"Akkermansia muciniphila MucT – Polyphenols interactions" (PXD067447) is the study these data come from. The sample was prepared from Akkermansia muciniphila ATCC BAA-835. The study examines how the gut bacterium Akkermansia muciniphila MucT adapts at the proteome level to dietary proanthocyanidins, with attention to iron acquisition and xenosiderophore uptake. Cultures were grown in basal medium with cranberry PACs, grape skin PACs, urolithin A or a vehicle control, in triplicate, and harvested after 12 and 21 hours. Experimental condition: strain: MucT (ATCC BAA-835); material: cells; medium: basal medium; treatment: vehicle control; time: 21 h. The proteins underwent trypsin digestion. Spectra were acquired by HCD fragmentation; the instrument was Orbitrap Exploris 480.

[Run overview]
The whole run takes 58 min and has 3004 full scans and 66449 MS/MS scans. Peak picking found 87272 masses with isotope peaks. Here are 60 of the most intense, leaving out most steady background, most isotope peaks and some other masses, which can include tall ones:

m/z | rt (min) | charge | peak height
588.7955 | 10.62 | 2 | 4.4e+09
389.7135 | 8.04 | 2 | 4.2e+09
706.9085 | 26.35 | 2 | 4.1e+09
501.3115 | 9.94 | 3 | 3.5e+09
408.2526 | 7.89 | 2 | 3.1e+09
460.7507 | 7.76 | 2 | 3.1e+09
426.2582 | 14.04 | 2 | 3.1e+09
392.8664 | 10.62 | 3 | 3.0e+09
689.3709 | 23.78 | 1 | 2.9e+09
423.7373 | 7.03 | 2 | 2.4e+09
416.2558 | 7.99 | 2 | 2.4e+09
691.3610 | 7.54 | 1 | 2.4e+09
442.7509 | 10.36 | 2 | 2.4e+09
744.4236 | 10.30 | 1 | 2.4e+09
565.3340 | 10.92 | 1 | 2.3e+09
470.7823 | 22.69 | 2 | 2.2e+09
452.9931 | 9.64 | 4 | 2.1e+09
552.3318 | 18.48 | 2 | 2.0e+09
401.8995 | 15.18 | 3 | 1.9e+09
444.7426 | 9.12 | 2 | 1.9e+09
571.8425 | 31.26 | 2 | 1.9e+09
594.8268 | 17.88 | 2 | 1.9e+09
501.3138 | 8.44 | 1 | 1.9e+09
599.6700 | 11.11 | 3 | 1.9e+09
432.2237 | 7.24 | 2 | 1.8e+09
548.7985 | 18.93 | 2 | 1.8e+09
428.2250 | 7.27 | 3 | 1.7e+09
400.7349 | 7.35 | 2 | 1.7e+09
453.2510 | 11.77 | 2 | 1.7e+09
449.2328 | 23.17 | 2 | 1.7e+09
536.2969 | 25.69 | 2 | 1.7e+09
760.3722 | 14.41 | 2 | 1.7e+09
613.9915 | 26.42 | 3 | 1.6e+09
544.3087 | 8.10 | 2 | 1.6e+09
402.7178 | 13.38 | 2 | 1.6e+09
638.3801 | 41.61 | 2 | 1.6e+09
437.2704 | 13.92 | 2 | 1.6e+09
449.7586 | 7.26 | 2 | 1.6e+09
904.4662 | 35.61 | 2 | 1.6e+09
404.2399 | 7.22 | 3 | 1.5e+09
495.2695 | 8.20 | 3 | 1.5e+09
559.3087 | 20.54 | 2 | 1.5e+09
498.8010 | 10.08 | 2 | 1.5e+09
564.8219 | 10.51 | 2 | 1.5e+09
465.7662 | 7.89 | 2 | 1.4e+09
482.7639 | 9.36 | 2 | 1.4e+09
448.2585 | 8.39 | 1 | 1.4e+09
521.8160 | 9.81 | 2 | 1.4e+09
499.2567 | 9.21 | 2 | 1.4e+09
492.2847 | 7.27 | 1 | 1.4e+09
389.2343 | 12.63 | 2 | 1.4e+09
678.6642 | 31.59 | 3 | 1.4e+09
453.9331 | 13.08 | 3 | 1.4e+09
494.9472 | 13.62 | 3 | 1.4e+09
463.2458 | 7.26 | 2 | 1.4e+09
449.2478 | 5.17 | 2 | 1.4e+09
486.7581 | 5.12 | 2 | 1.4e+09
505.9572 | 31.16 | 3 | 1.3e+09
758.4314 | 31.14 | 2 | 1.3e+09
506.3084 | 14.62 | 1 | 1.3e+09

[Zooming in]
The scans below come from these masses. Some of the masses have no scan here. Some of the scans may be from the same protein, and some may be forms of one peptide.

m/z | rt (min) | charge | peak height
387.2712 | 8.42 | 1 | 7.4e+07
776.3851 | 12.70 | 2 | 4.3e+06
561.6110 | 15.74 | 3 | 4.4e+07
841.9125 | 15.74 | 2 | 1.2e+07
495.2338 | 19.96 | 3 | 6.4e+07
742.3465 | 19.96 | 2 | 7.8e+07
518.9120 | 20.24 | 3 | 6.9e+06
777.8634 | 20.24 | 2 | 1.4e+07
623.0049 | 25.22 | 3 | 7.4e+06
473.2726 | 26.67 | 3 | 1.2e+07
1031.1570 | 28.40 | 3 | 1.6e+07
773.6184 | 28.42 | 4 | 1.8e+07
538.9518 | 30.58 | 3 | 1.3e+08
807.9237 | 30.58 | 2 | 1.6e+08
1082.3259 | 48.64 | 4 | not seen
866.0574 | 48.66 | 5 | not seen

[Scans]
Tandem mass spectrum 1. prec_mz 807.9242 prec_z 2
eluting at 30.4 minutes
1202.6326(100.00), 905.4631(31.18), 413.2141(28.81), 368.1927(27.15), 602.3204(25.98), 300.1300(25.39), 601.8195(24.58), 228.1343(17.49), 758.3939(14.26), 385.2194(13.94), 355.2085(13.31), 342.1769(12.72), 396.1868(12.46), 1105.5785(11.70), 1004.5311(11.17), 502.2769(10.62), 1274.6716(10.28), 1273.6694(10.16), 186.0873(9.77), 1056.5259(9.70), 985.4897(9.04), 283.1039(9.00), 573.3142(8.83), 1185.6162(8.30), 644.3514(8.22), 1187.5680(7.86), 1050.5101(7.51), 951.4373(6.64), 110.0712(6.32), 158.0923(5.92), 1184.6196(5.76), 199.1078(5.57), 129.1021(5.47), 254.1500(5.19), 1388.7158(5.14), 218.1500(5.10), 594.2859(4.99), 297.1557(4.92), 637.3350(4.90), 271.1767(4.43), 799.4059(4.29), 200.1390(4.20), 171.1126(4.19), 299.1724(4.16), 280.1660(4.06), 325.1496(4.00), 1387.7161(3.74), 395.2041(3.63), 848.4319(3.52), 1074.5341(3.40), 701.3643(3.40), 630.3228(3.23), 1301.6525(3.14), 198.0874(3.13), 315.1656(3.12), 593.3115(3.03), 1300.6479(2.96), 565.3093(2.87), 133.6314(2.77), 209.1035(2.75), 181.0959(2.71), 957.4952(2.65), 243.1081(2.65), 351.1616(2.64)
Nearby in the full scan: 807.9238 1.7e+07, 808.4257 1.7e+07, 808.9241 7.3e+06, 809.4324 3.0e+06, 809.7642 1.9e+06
Assigned peaks: y2 218.1500 | y3 355.2085 | y4 502.2769 | y5 573.3142 | y6 644.3514 | y7 758.3939 | y8 905.4631 | y9 1004.5311 | y10 1105.5785 | y11 1202.6326 | y11^2+ 601.8195 | y12 1273.6694 | y12^2+ 637.3350 | y13 1387.7161 | b3 228.1343 | b4 342.1769 | b5 413.2141 | y1-18 129.1021 | y11-18 1184.6196 | b4-17 325.1496 | b5-18 395.2041 | b5-17 396.1868 | b7-17 594.2859 | a3 200.1390 | a5 385.2194 | parent-17^2+ 799.4059 | int(NA-28) 158.0923 | int(GI) 171.1126 | int(PT-18) 181.0959 | int(NA) 186.0873 | int(PT) 199.1078 | int(HA) 209.1035 | int(INA) 299.1724 | int(PTVFNA) 630.3228 | imm H 110.0712 | y11^2+ M+1 602.3204 | y11-18 M+1 1185.6162 | y12 M+1 1274.6716 | y13 M+1 1388.7158
ID: GGINAPTVFNAAFHAK
ID confidence: 99%
Protein: Cytochrome-c peroxidase (Amuc_1091, B2UR32)

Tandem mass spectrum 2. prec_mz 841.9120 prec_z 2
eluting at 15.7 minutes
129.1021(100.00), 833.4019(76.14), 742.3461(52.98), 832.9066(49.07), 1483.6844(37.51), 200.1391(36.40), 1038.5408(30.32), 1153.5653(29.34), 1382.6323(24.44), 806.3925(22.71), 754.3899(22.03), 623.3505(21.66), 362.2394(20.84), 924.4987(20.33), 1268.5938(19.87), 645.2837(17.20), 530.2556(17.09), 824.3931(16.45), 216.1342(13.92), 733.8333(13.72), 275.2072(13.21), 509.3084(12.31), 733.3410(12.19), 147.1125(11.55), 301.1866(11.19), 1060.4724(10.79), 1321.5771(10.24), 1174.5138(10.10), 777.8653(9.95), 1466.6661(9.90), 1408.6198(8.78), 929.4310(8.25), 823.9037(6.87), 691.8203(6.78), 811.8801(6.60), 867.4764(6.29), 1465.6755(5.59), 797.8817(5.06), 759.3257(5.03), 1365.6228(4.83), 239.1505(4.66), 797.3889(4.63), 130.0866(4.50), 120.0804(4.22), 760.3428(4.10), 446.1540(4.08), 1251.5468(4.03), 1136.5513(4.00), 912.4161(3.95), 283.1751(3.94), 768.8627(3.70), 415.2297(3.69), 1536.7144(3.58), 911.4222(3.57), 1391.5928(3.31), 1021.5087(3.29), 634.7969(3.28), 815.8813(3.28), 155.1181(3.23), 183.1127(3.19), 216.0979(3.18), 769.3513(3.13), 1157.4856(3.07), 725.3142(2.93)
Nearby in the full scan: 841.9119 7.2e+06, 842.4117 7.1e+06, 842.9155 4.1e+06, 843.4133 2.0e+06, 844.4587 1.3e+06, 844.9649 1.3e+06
Assigned peaks: y1 147.1125 | y2 275.2072 | y3 362.2394 | y4 509.3084 | y5 623.3505 | y6 754.3899 | y7 867.4764 | y8 924.4987 | y9 1038.5408 | y10 1153.5653 | y11 1268.5938 | y11^2+ 634.7969 | y12 1382.6323 | y12^2+ 691.8203 | y13 1483.6844 | y13^2+ 742.3461 | y14^2+ 806.3925 | b2 200.1391 | b3 301.1866 | b4 415.2297 | b5 530.2556 | b6 645.2837 | b7 759.3257 | b9 929.4310 | b10 1060.4724 | b11 1174.5138 | b12 1321.5771 | b13 1408.6198 | b14 1536.7144 | b14^2+ 768.8627 | y1-18 129.1021 | y1-17 130.0866 | y9-17 1021.5087 | y13-18 1465.6755 | y13-17 1466.6661 | y13-18^2+ 733.3410 | y13-17^2+ 733.8333 | y14-18^2+ 797.3889 | y14-17^2+ 797.8817 | b2-17 183.1127 | b3-18 283.1751 | b9-18 911.4222 | b11-17 1157.4856 | b13-17 1391.5928 | b14-17^2+ 760.3428 | parent-18^2+ 832.9066 | parent-17^2+ 833.4019 | int(TN) 216.0979 | int(SK) 216.1342 | int(TNDD) 446.1540 | imm F 120.0804
ID: AKTNDDNGLMNFSKK
ID confidence: 99%
Protein: Cytochrome-c peroxidase (Amuc_1091, B2UR32)

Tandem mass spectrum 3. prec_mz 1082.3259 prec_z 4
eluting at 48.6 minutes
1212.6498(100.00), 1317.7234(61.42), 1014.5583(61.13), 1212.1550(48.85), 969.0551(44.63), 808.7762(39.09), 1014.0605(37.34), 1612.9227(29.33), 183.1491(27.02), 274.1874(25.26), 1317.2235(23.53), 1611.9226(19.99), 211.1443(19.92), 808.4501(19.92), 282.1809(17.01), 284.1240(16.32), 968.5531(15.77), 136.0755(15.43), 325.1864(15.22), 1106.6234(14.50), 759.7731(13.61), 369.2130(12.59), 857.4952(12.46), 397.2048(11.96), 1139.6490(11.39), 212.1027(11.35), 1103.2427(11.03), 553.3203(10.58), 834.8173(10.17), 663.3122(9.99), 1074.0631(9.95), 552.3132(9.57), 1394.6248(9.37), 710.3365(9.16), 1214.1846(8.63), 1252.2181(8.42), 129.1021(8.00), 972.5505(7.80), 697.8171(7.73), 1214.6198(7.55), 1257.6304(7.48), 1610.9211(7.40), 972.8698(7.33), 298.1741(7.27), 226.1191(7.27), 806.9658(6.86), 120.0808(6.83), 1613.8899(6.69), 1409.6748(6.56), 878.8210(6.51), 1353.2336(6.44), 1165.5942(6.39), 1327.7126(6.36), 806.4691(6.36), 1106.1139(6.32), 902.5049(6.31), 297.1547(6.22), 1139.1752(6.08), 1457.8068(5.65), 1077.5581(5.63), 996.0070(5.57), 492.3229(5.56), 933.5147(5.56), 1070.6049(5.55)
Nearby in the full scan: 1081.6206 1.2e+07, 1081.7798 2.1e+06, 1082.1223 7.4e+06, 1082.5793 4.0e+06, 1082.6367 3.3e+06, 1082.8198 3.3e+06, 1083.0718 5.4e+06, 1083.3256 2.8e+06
Assigned peaks: y2 274.1874 | y15^2+ 857.4952 | y18^2+ 1014.0605 | y19^2+ 1070.6049 | y20^2+ 1106.1139 | y22^2+ 1212.1550 | y22^3+ 808.4501 | y24^2+ 1317.2235 | y27^2+ 1457.8068 | b6 663.3122 | b13-18 1394.6248 | int(PLA) 282.1809 | int(PDA) 284.1240 | int(LSP) 298.1741 | int(ALSP) 369.2130 | int(IPDA) 397.2048 | int(YKLF) 552.3132 | imm F 120.0808 | imm Y 136.0755 | y18^2+ M+1 1014.5583 | y20^2+ M+1 1106.6234 | y22^2+ M+1 1212.6498 | y24^2+ M+1 1317.7234
ID: IFGDMVGEEYALSPLAPIPDALPTDPAKVALGYKLFHDVR
ID confidence: 60%
Protein: Cytochrome-c peroxidase (Amuc_1091, B2UR32), if the peptide is right

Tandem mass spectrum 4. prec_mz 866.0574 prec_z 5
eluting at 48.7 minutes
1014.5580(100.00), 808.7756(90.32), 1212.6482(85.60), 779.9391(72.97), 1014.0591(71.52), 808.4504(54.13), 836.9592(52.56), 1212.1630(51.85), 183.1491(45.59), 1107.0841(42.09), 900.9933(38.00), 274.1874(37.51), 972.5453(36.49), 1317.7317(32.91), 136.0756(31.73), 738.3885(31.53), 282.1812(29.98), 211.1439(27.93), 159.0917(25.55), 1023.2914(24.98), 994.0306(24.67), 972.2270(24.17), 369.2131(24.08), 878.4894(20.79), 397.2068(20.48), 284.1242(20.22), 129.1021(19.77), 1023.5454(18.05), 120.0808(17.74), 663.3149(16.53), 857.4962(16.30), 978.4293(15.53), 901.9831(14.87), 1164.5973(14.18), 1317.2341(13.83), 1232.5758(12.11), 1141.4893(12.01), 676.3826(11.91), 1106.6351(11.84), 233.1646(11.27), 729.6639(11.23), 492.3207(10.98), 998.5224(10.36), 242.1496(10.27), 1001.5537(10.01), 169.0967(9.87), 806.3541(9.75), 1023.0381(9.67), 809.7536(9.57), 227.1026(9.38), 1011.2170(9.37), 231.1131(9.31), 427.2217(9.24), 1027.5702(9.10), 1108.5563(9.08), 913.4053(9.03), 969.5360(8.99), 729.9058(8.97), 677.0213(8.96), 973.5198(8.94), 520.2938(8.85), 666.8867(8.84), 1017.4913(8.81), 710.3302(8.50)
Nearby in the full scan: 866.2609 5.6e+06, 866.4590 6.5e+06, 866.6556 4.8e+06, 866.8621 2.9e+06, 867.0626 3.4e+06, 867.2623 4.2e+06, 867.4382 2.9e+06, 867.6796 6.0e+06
Assigned peaks: y2 274.1874 | y15^2+ 857.4962 | y18^2+ 1014.0591 | y18^3+ 676.3826 | y22^2+ 1212.1630 | y22^3+ 808.4504 | y24^2+ 1317.2341 | y24^3+ 878.4894 | y27^3+ 972.2270 | b6 663.3149 | b9 978.4293 | b10 1141.4893 | a2 233.1646 | int(ALG) 242.1496 | int(PLA) 282.1812 | int(PDA) 284.1242 | int(ALSP) 369.2131 | int(IPDA) 397.2068 | int(LPTD) 427.2217 | int(PLAPI) 492.3207 | imm F 120.0808 | imm Y 136.0756 | y18^2+ M+1 1014.5580 | y24^2+ M+1 1317.7317
ID: IFGDMVGEEYALSPLAPIPDALPTDPAKVALGYKLFHDVR
ID confidence: 60%
Protein: Cytochrome-c peroxidase (Amuc_1091, B2UR32), if the peptide is right

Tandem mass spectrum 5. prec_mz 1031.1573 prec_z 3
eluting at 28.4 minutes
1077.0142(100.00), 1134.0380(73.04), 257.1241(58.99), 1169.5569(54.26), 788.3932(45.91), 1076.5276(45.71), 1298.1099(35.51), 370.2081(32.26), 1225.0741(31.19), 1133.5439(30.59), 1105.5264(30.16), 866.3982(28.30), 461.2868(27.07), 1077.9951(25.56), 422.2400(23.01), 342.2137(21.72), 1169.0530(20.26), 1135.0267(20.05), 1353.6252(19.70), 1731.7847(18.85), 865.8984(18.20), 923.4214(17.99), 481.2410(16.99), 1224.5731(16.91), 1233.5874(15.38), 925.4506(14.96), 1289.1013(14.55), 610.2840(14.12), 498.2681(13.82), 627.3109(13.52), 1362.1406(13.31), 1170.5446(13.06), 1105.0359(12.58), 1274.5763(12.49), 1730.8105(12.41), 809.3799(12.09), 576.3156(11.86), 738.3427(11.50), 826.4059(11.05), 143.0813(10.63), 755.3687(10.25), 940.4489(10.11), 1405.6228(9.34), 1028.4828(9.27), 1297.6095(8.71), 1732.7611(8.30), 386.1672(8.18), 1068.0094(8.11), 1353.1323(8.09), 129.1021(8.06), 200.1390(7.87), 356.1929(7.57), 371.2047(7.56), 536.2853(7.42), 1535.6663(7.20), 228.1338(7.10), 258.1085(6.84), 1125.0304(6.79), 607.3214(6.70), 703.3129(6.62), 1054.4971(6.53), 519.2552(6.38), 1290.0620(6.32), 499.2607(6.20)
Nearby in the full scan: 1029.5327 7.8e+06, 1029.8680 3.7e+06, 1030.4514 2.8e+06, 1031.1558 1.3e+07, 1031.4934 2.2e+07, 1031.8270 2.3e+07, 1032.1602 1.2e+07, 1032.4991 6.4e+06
Assigned peaks: y3 461.2868 | y4 576.3156 | y6 788.3932 | y7 925.4506 | y8 1054.4971 | y10 1274.5763 | y11 1405.6228 | y11^2+ 703.3129 | y14^2+ 865.8984 | y19^2+ 1105.0359 | y20^2+ 1133.5439 | y21^2+ 1169.0530 | y23^2+ 1297.6095 | b2 143.0813 | b3 257.1241 | b4 370.2081 | b5 498.2681 | b6 627.3109 | b7 755.3687 | b8 826.4059 | b10 940.4489 | y1-18 129.1021 | y18-17^2+ 1068.0094 | y20-17^2+ 1125.0304 | y22-17^2+ 1224.5731 | y23-17^2+ 1289.1013 | y24-17^2+ 1353.1323 | b5-17 481.2410 | b6-17 610.2840 | b7-17 738.3427 | b8-17 809.3799 | b9-17 866.3982 | b10-17 923.4214 | a4 342.2137 | int(NL-28) 200.1390 | int(NL) 228.1338 | int(QE) 258.1085 | int(NLQ) 356.1929 | int(QEQ) 386.1672 | int(PPLN) 422.2400 | y20^2+ M+1 1134.0380 | y21^2+ M+1 1169.5569 | y22-17^2+ M+1 1225.0741 | y24-17^2+ M+1 1353.6252
ID: AANLQEQAGGPPLNPVEMGYEHPDDWKK
ID confidence: 99%
Protein: Cytochrome-c peroxidase (Amuc_1091, B2UR32)

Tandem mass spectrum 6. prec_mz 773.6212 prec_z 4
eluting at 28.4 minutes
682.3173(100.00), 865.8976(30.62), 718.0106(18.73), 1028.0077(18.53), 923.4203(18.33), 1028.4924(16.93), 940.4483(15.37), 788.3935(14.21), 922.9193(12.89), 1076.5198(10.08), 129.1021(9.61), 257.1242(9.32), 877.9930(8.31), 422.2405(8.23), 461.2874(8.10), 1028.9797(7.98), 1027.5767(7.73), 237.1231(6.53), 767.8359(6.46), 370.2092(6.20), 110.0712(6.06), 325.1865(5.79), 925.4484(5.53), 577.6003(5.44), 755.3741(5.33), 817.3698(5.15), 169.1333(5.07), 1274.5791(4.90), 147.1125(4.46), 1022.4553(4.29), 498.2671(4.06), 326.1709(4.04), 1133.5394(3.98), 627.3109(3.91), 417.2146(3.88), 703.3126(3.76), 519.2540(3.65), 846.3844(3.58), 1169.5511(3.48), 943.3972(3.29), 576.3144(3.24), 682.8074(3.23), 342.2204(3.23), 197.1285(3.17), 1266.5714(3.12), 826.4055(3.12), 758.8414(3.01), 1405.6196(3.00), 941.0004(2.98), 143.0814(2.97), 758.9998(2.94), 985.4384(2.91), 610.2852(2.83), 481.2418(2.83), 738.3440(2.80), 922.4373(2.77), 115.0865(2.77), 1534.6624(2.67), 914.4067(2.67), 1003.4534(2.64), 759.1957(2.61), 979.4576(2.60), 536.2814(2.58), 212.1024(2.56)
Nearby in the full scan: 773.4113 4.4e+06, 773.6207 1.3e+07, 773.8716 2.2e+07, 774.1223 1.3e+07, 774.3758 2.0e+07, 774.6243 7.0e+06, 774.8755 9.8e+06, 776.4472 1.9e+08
Same neutral mass as scan 5, at another charge and at about the same time. The peaks in common include that scan's y4, y6, y7, y10, y11, y11^2+, y14^2+ and y20^2+.
Assigned peaks: y1 147.1125 | y3 461.2874 | y4 576.3144 | y6 788.3935 | y7 925.4484 | y10 1274.5791 | y11 1405.6196 | y11^2+ 703.3126 | y12 1534.6624 | y12^2+ 767.8359 | y13^2+ 817.3698 | y14^2+ 865.8976 | y14^3+ 577.6003 | y15^2+ 922.9193 | y16^2+ 979.4576 | y18^2+ 1076.5198 | y18^3+ 718.0106 | y20^2+ 1133.5394 | b2 143.0814 | b3 257.1242 | b4 370.2092 | b5 498.2671 | b6 627.3109 | b7 755.3741 | b8 826.4055 | b10 940.4483 | y1-18 129.1021 | y15-17^2+ 914.4067 | b5-17 481.2418 | b6-17 610.2852 | b7-17 738.3440 | b10-18 922.4373 | b10-17 923.4203 | a2 115.0865 | int(PV-28) 169.1333 | int(PV) 197.1285 | int(NP) 212.1024 | int(PLN) 325.1865 | int(PVE) 326.1709 | int(PPLN) 422.2405 | imm H 110.0712
ID: AANLQEQAGGPPLNPVEMGYEHPDDWKK
ID confidence: 99%
Protein: Cytochrome-c peroxidase (Amuc_1091, B2UR32)
Looks chimeric with: AIPPFPQDYGDATR, charge 2, m/z 774.38; its peaks: y5 519.2540 | y6 682.3173 | y9 1022.4553 | y11 1266.5714

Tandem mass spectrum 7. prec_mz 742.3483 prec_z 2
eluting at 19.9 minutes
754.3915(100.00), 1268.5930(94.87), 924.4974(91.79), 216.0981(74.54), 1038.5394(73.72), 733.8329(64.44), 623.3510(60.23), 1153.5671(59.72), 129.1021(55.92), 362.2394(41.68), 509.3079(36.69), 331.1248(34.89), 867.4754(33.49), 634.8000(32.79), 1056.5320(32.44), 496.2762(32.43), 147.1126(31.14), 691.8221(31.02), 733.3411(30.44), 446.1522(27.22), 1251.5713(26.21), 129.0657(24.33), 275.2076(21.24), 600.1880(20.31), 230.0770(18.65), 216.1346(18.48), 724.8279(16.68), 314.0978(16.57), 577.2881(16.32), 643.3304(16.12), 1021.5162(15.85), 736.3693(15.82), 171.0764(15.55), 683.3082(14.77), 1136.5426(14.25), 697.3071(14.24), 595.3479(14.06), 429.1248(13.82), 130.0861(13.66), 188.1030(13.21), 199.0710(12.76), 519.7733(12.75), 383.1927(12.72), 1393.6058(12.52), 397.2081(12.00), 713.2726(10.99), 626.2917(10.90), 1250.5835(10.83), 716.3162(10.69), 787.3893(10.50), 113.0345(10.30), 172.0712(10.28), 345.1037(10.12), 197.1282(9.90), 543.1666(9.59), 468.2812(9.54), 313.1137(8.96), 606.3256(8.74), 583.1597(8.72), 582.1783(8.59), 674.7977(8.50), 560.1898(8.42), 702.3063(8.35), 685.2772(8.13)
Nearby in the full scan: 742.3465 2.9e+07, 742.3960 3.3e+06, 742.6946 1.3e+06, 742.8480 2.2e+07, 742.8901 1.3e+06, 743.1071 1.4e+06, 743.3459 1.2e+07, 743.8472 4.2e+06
Relative to scan 2, this peptide measures about 199.13 Da lighter. Shared peaks include that scan's y6, y7, y8, y9, y10, y11, y11^2+ and y12^2+. Moved by the same mass: scan 2's b4 to 216.0981 (b2 here), b5 to 331.1248 (b3 here), b6 to 446.1522 (b4 here), b7 to 560.1898 (b5 here).
Assigned peaks: y1 147.1126 | y2 275.2076 | y3 362.2394 | y4 509.3079 | y5 623.3510 | y6 754.3915 | y7 867.4754 | y8 924.4974 | y9 1038.5394 | y9^2+ 519.7733 | y10 1153.5671 | y10^2+ 577.2881 | y11 1268.5930 | y11^2+ 634.8000 | y12^2+ 691.8221 | b2 216.0981 | b3 331.1248 | b4 446.1522 | b5 560.1898 | y1-18 129.1021 | y1-17 130.0861 | y5-17 606.3256 | y9-17 1021.5162 | y10-17 1136.5426 | y11-18 1250.5835 | y11-17 1251.5713 | y11-17^2+ 626.2917 | y12-17^2+ 683.3082 | b2-17 199.0710 | b3-18 313.1137 | b3-17 314.0978 | b4-17 429.1248 | b5-17 543.1666 | b6-17 600.1880 | b7-17 713.2726 | a2 188.1030 | parent-18^2+ 733.3411 | parent-17^2+ 733.8329 | int(NG) 172.0712 | int(SK) 216.1346 | int(ND) 230.0770 | int(NDD) 345.1037
ID: TNDDNGLMNFSKK
ID confidence: 99%
Protein: Cytochrome-c peroxidase (Amuc_1091, B2UR32)

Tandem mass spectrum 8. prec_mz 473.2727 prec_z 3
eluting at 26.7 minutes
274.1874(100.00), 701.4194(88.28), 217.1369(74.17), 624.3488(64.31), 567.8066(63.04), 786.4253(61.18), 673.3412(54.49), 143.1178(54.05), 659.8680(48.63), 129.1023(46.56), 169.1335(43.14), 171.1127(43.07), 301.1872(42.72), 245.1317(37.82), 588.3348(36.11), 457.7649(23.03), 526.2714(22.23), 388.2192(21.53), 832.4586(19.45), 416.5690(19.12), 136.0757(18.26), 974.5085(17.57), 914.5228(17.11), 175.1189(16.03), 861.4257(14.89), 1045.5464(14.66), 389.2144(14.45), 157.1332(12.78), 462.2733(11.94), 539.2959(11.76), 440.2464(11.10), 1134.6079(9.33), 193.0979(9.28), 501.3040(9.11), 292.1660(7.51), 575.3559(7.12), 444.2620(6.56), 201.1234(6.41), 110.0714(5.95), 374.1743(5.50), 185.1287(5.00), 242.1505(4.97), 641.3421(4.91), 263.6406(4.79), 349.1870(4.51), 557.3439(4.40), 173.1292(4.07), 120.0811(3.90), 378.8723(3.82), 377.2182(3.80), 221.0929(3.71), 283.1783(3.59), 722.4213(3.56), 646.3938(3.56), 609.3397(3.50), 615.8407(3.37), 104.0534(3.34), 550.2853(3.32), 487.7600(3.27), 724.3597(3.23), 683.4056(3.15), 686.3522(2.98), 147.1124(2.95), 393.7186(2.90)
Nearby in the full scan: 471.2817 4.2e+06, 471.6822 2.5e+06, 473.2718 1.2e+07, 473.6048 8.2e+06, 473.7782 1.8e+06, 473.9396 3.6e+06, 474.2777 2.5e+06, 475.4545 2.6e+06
Assigned peaks: y1 175.1189 | y2 274.1874 | y3 389.2144 | y4 526.2714 | y4^2+ 263.6406 | y5 673.3412 | y6 786.4253 | y6^2+ 393.7186 | y7 914.5228 | y7^2+ 457.7649 | y8^2+ 539.2959 | y9 1134.6079 | y9^2+ 567.8066 | y9^3+ 378.8723 | y10^2+ 624.3488 | y10^3+ 416.5690 | y11^2+ 659.8680 | y11^3+ 440.2464 | b2 171.1127 | y10-17^2+ 615.8407 | a2 143.1178 | int(AL-28) 157.1332 | int(AL) 185.1287 | int(GY-28) 193.0979 | int(GY) 221.0929 | int(ALG) 242.1505 | int(YK) 292.1660 | int(GYK) 349.1870 | int(LGYK) 462.2733 | imm H 110.0714 | imm F 120.0811 | imm Y 136.0757
ID: VALGYKLFHDVR
ID confidence: 99%
Protein: Cytochrome-c peroxidase (Amuc_1091, B2UR32)

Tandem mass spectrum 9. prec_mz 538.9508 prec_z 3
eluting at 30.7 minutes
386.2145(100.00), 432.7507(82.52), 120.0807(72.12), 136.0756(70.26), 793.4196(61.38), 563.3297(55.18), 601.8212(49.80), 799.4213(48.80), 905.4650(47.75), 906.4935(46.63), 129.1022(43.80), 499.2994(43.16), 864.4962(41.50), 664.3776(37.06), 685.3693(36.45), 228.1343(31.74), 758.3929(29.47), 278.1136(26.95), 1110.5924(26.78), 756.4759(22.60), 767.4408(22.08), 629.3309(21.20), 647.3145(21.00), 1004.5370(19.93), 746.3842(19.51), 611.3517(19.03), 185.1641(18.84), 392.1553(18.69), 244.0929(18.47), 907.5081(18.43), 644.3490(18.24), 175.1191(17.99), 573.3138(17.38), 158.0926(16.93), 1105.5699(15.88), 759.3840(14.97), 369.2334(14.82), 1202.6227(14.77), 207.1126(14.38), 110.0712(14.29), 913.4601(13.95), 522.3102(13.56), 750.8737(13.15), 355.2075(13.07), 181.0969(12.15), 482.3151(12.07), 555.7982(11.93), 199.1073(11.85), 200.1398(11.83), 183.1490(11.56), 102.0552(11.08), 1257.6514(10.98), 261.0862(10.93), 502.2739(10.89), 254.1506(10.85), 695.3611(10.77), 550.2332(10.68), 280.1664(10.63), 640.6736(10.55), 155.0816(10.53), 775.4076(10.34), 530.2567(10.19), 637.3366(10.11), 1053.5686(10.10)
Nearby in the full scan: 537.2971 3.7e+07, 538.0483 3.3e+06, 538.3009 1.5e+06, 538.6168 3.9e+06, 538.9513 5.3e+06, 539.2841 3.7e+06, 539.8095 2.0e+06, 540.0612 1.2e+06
The same neutral mass as scan 1, in a different charge state and at about the same time. The peaks in common include scan 1's y6, y7, y8, y9, y10, y11, y11^2+ and y12^2+.
Assigned peaks: y3 355.2075 | y4 502.2739 | y5 573.3138 | y6 644.3490 | y7 758.3929 | y8 905.4650 | y9 1004.5370 | y10 1105.5699 | y11 1202.6227 | y11^2+ 601.8212 | y12^2+ 637.3366 | b3 228.1343 | y1-18 129.1022 | a3 200.1398 | imm H 110.0712 | imm F 120.0807
ID: GGINAPTVFNAAFHAK
ID confidence: 99%
Protein: Cytochrome-c peroxidase (Amuc_1091, B2UR32)

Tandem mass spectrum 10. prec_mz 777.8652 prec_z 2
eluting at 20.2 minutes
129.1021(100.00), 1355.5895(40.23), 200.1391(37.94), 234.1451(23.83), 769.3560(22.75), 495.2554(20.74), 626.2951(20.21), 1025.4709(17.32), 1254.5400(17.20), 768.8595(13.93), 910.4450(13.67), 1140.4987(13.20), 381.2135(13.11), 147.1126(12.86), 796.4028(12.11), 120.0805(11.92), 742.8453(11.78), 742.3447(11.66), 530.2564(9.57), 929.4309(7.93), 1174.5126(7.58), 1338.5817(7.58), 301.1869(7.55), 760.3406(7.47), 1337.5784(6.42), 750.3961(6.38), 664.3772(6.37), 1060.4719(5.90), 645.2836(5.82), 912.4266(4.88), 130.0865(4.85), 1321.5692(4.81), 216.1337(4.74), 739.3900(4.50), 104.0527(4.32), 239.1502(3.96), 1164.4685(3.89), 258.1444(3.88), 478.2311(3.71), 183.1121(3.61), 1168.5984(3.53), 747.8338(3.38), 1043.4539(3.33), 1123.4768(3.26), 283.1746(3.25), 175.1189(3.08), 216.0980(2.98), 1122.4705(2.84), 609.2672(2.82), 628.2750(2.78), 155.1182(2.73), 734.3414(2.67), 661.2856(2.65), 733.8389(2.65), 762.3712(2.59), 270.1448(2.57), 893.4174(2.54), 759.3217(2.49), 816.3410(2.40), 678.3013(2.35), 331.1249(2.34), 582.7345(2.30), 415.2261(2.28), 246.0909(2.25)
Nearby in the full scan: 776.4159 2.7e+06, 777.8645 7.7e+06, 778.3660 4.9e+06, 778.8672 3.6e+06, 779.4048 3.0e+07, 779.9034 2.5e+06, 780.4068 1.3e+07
Against scan 2, this peptide measures about 128.09 Da lighter. Shared peaks include that scan's b4, b5, b6, b7, b9, b10, b11 and y1. Shifted by that mass: scan 2's y3 to 234.1451 (y2 here), y4 to 381.2135 (y3 here), y5 to 495.2554 (y4 here), y6 to 626.2951 (y5 here), y8 to 796.4028 (y7 here).
Assigned peaks: y1 147.1126 | y2 234.1451 | y3 381.2135 | y4 495.2554 | y5 626.2951 | y7 796.4028 | y8 910.4450 | y9 1025.4709 | y10 1140.4987 | y11 1254.5400 | y12 1355.5895 | y12^2+ 678.3013 | y13^2+ 742.3447 | b2 200.1391 | b3 301.1869 | b4 415.2261 | b5 530.2564 | b6 645.2836 | b7 759.3217 | b8 816.3410 | b9 929.4309 | b10 1060.4719 | b11 1174.5126 | y1-18 129.1021 | y1-17 130.0865 | y2-18 216.1337 | y4-17 478.2311 | y5-17 609.2672 | y8-17 893.4174 | y10-17 1123.4768 | y12-18 1337.5784 | y13-17^2+ 733.8389 | b2-17 183.1121 | b3-18 283.1746 | b10-17 1043.4539 | parent-18^2+ 768.8595 | parent-17^2+ 769.3560 | int(TN) 216.0980 | int(MN) 246.0909 | int(TND) 331.1249 | imm M 104.0527 | imm F 120.0805 | y13-17^2+ M+1 734.3414 | y13^2+ M+1 742.8453 | y12-18 M+1 1338.5817
ID: AKTNDDNGLMNFSK
ID confidence: 99%
Protein: Cytochrome-c peroxidase (Amuc_1091, B2UR32)

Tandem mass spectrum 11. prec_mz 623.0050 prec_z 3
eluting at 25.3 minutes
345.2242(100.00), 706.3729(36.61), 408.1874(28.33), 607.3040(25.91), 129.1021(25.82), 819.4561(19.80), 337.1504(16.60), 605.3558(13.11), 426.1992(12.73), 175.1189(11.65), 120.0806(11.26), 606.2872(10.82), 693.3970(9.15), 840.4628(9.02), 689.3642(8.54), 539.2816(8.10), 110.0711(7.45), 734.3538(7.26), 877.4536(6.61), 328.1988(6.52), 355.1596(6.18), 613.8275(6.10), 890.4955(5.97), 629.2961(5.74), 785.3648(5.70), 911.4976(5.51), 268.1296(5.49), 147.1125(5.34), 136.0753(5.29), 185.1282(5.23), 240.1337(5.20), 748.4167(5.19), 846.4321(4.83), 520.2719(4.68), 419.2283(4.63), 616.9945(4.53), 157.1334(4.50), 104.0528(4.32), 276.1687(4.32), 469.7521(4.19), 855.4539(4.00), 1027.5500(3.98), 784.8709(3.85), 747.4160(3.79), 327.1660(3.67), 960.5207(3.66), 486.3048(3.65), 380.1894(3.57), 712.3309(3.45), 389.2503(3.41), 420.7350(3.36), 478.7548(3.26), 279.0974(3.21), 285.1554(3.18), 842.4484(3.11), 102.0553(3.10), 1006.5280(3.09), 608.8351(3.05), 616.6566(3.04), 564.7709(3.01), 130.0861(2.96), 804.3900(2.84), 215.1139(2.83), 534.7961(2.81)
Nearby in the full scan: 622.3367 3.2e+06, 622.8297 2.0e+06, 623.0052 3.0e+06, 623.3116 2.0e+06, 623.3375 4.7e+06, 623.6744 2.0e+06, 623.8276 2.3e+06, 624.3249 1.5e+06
Assigned peaks: y1 147.1125 | y6 693.3970 | y7 840.4628 | y7^2+ 420.7350 | y8 911.4976 | y16^2+ 877.4536 | b2 185.1282 | b8 855.4539 | b9^2+ 478.7548 | b10 1027.5500 | y1-18 129.1021 | y1-17 130.0861 | b8-18^2+ 419.2283 | b9-18^2+ 469.7521 | a2 157.1334 | parent-18^3+ 616.9945 | imm E 102.0553 | imm F 120.0806
ID: IAAKLDQDTAFAAEFKK
ID confidence: 90%
Protein: Cytochrome-c peroxidase (Amuc_1091, B2UR32)

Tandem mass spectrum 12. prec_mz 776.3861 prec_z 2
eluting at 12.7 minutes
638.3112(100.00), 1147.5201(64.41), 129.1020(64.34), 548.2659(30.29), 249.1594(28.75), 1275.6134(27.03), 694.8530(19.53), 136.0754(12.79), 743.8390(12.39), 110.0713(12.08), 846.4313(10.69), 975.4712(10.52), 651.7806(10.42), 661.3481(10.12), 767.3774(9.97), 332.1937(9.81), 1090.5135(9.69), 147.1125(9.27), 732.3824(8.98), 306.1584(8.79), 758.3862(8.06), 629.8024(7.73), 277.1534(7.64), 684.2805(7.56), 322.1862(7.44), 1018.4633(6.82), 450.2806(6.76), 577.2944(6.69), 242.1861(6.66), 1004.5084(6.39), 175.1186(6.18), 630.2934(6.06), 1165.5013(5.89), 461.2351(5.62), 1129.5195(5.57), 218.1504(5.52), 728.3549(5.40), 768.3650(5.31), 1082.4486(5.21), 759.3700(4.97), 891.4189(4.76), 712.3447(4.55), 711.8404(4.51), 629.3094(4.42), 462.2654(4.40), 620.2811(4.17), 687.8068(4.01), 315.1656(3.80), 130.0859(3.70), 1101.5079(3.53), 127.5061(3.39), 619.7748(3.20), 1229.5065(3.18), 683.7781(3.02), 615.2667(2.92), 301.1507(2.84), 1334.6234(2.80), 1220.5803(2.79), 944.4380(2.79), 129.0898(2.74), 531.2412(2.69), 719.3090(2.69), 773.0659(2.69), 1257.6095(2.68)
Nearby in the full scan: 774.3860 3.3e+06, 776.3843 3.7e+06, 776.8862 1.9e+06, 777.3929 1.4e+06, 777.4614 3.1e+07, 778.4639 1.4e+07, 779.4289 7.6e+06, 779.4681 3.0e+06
Assigned peaks: y1 147.1125 | y2 218.1504 | y3 332.1937 | y4 461.2351 | y5 548.2659 | y6 661.3481 | y7 732.3824 | y8 846.4313 | y9 975.4712 | y10 1090.5135 | y11 1147.5201 | y12 1275.6134 | y12^2+ 638.3112 | y13^2+ 694.8530 | b2 277.1534 | b4 462.2654 | b5 577.2944 | b8 891.4189 | b9 1004.5084 | b11 1220.5803 | b12 1334.6234 | y1-18 129.1020 | y1-17 130.0859 | y3-17 315.1656 | y5-17 531.2412 | y11-18 1129.5195 | y12-18 1257.6095 | y12-18^2+ 629.3094 | y12-17^2+ 629.8024 | a2 249.1594 | parent-18^2+ 767.3774 | int(LK) 242.1861 | int(KGD) 301.1507 | imm Y 136.0754
ID: YLKGDENAISENAK
ID confidence: 99%
Protein: Cytochrome-c peroxidase (Amuc_1091, B2UR32)

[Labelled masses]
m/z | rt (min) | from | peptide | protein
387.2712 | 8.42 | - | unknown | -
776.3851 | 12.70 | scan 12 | YLKGDENAISENAK | Cytochrome-c peroxidase (B2UR32)
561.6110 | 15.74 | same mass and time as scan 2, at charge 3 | AKTNDDNGLMNFSKK | Cytochrome-c peroxidase (B2UR32)
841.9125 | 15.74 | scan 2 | AKTNDDNGLMNFSKK | Cytochrome-c peroxidase (B2UR32)
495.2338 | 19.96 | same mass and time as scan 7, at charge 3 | TNDDNGLMNFSKK | Cytochrome-c peroxidase (B2UR32)
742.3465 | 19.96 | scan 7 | TNDDNGLMNFSKK | Cytochrome-c peroxidase (B2UR32)
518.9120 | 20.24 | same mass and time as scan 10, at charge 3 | AKTNDDNGLMNFSK | Cytochrome-c peroxidase (B2UR32)
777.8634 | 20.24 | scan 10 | AKTNDDNGLMNFSK | Cytochrome-c peroxidase (B2UR32)
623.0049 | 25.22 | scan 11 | IAAKLDQDTAFAAEFKK | Cytochrome-c peroxidase (B2UR32)
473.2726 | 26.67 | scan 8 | VALGYKLFHDVR | Cytochrome-c peroxidase (B2UR32)
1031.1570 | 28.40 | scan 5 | AANLQEQAGGPPLNPVEMGYEHPDDWKK | Cytochrome-c peroxidase (B2UR32)
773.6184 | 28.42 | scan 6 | AANLQEQAGGPPLNPVEMGYEHPDDWKK | Cytochrome-c peroxidase (B2UR32)
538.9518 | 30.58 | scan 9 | GGINAPTVFNAAFHAK | Cytochrome-c peroxidase (B2UR32)
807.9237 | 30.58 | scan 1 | GGINAPTVFNAAFHAK | Cytochrome-c peroxidase (B2UR32)
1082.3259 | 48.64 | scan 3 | IFGDMVGEEYALSPLAPIPDALPTDPAKVALGYKLFHDVR (uncertain) | Cytochrome-c peroxidase (B2UR32), if the peptide is right
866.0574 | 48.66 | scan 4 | IFGDMVGEEYALSPLAPIPDALPTDPAKVALGYKLFHDVR (uncertain) | Cytochrome-c peroxidase (B2UR32), if the peptide is right

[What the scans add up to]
- Scans 1, 2, 5, 6, 7, 8, 9, 10, 11 and 12: 8 peptides of Cytochrome-c peroxidase (Amuc_1091, B2UR32). These scans cover residues 171-182, 216-231, 238-282, 314-327 and 366-380 of its 459 residues. Scans 3 and 4 may belong here too.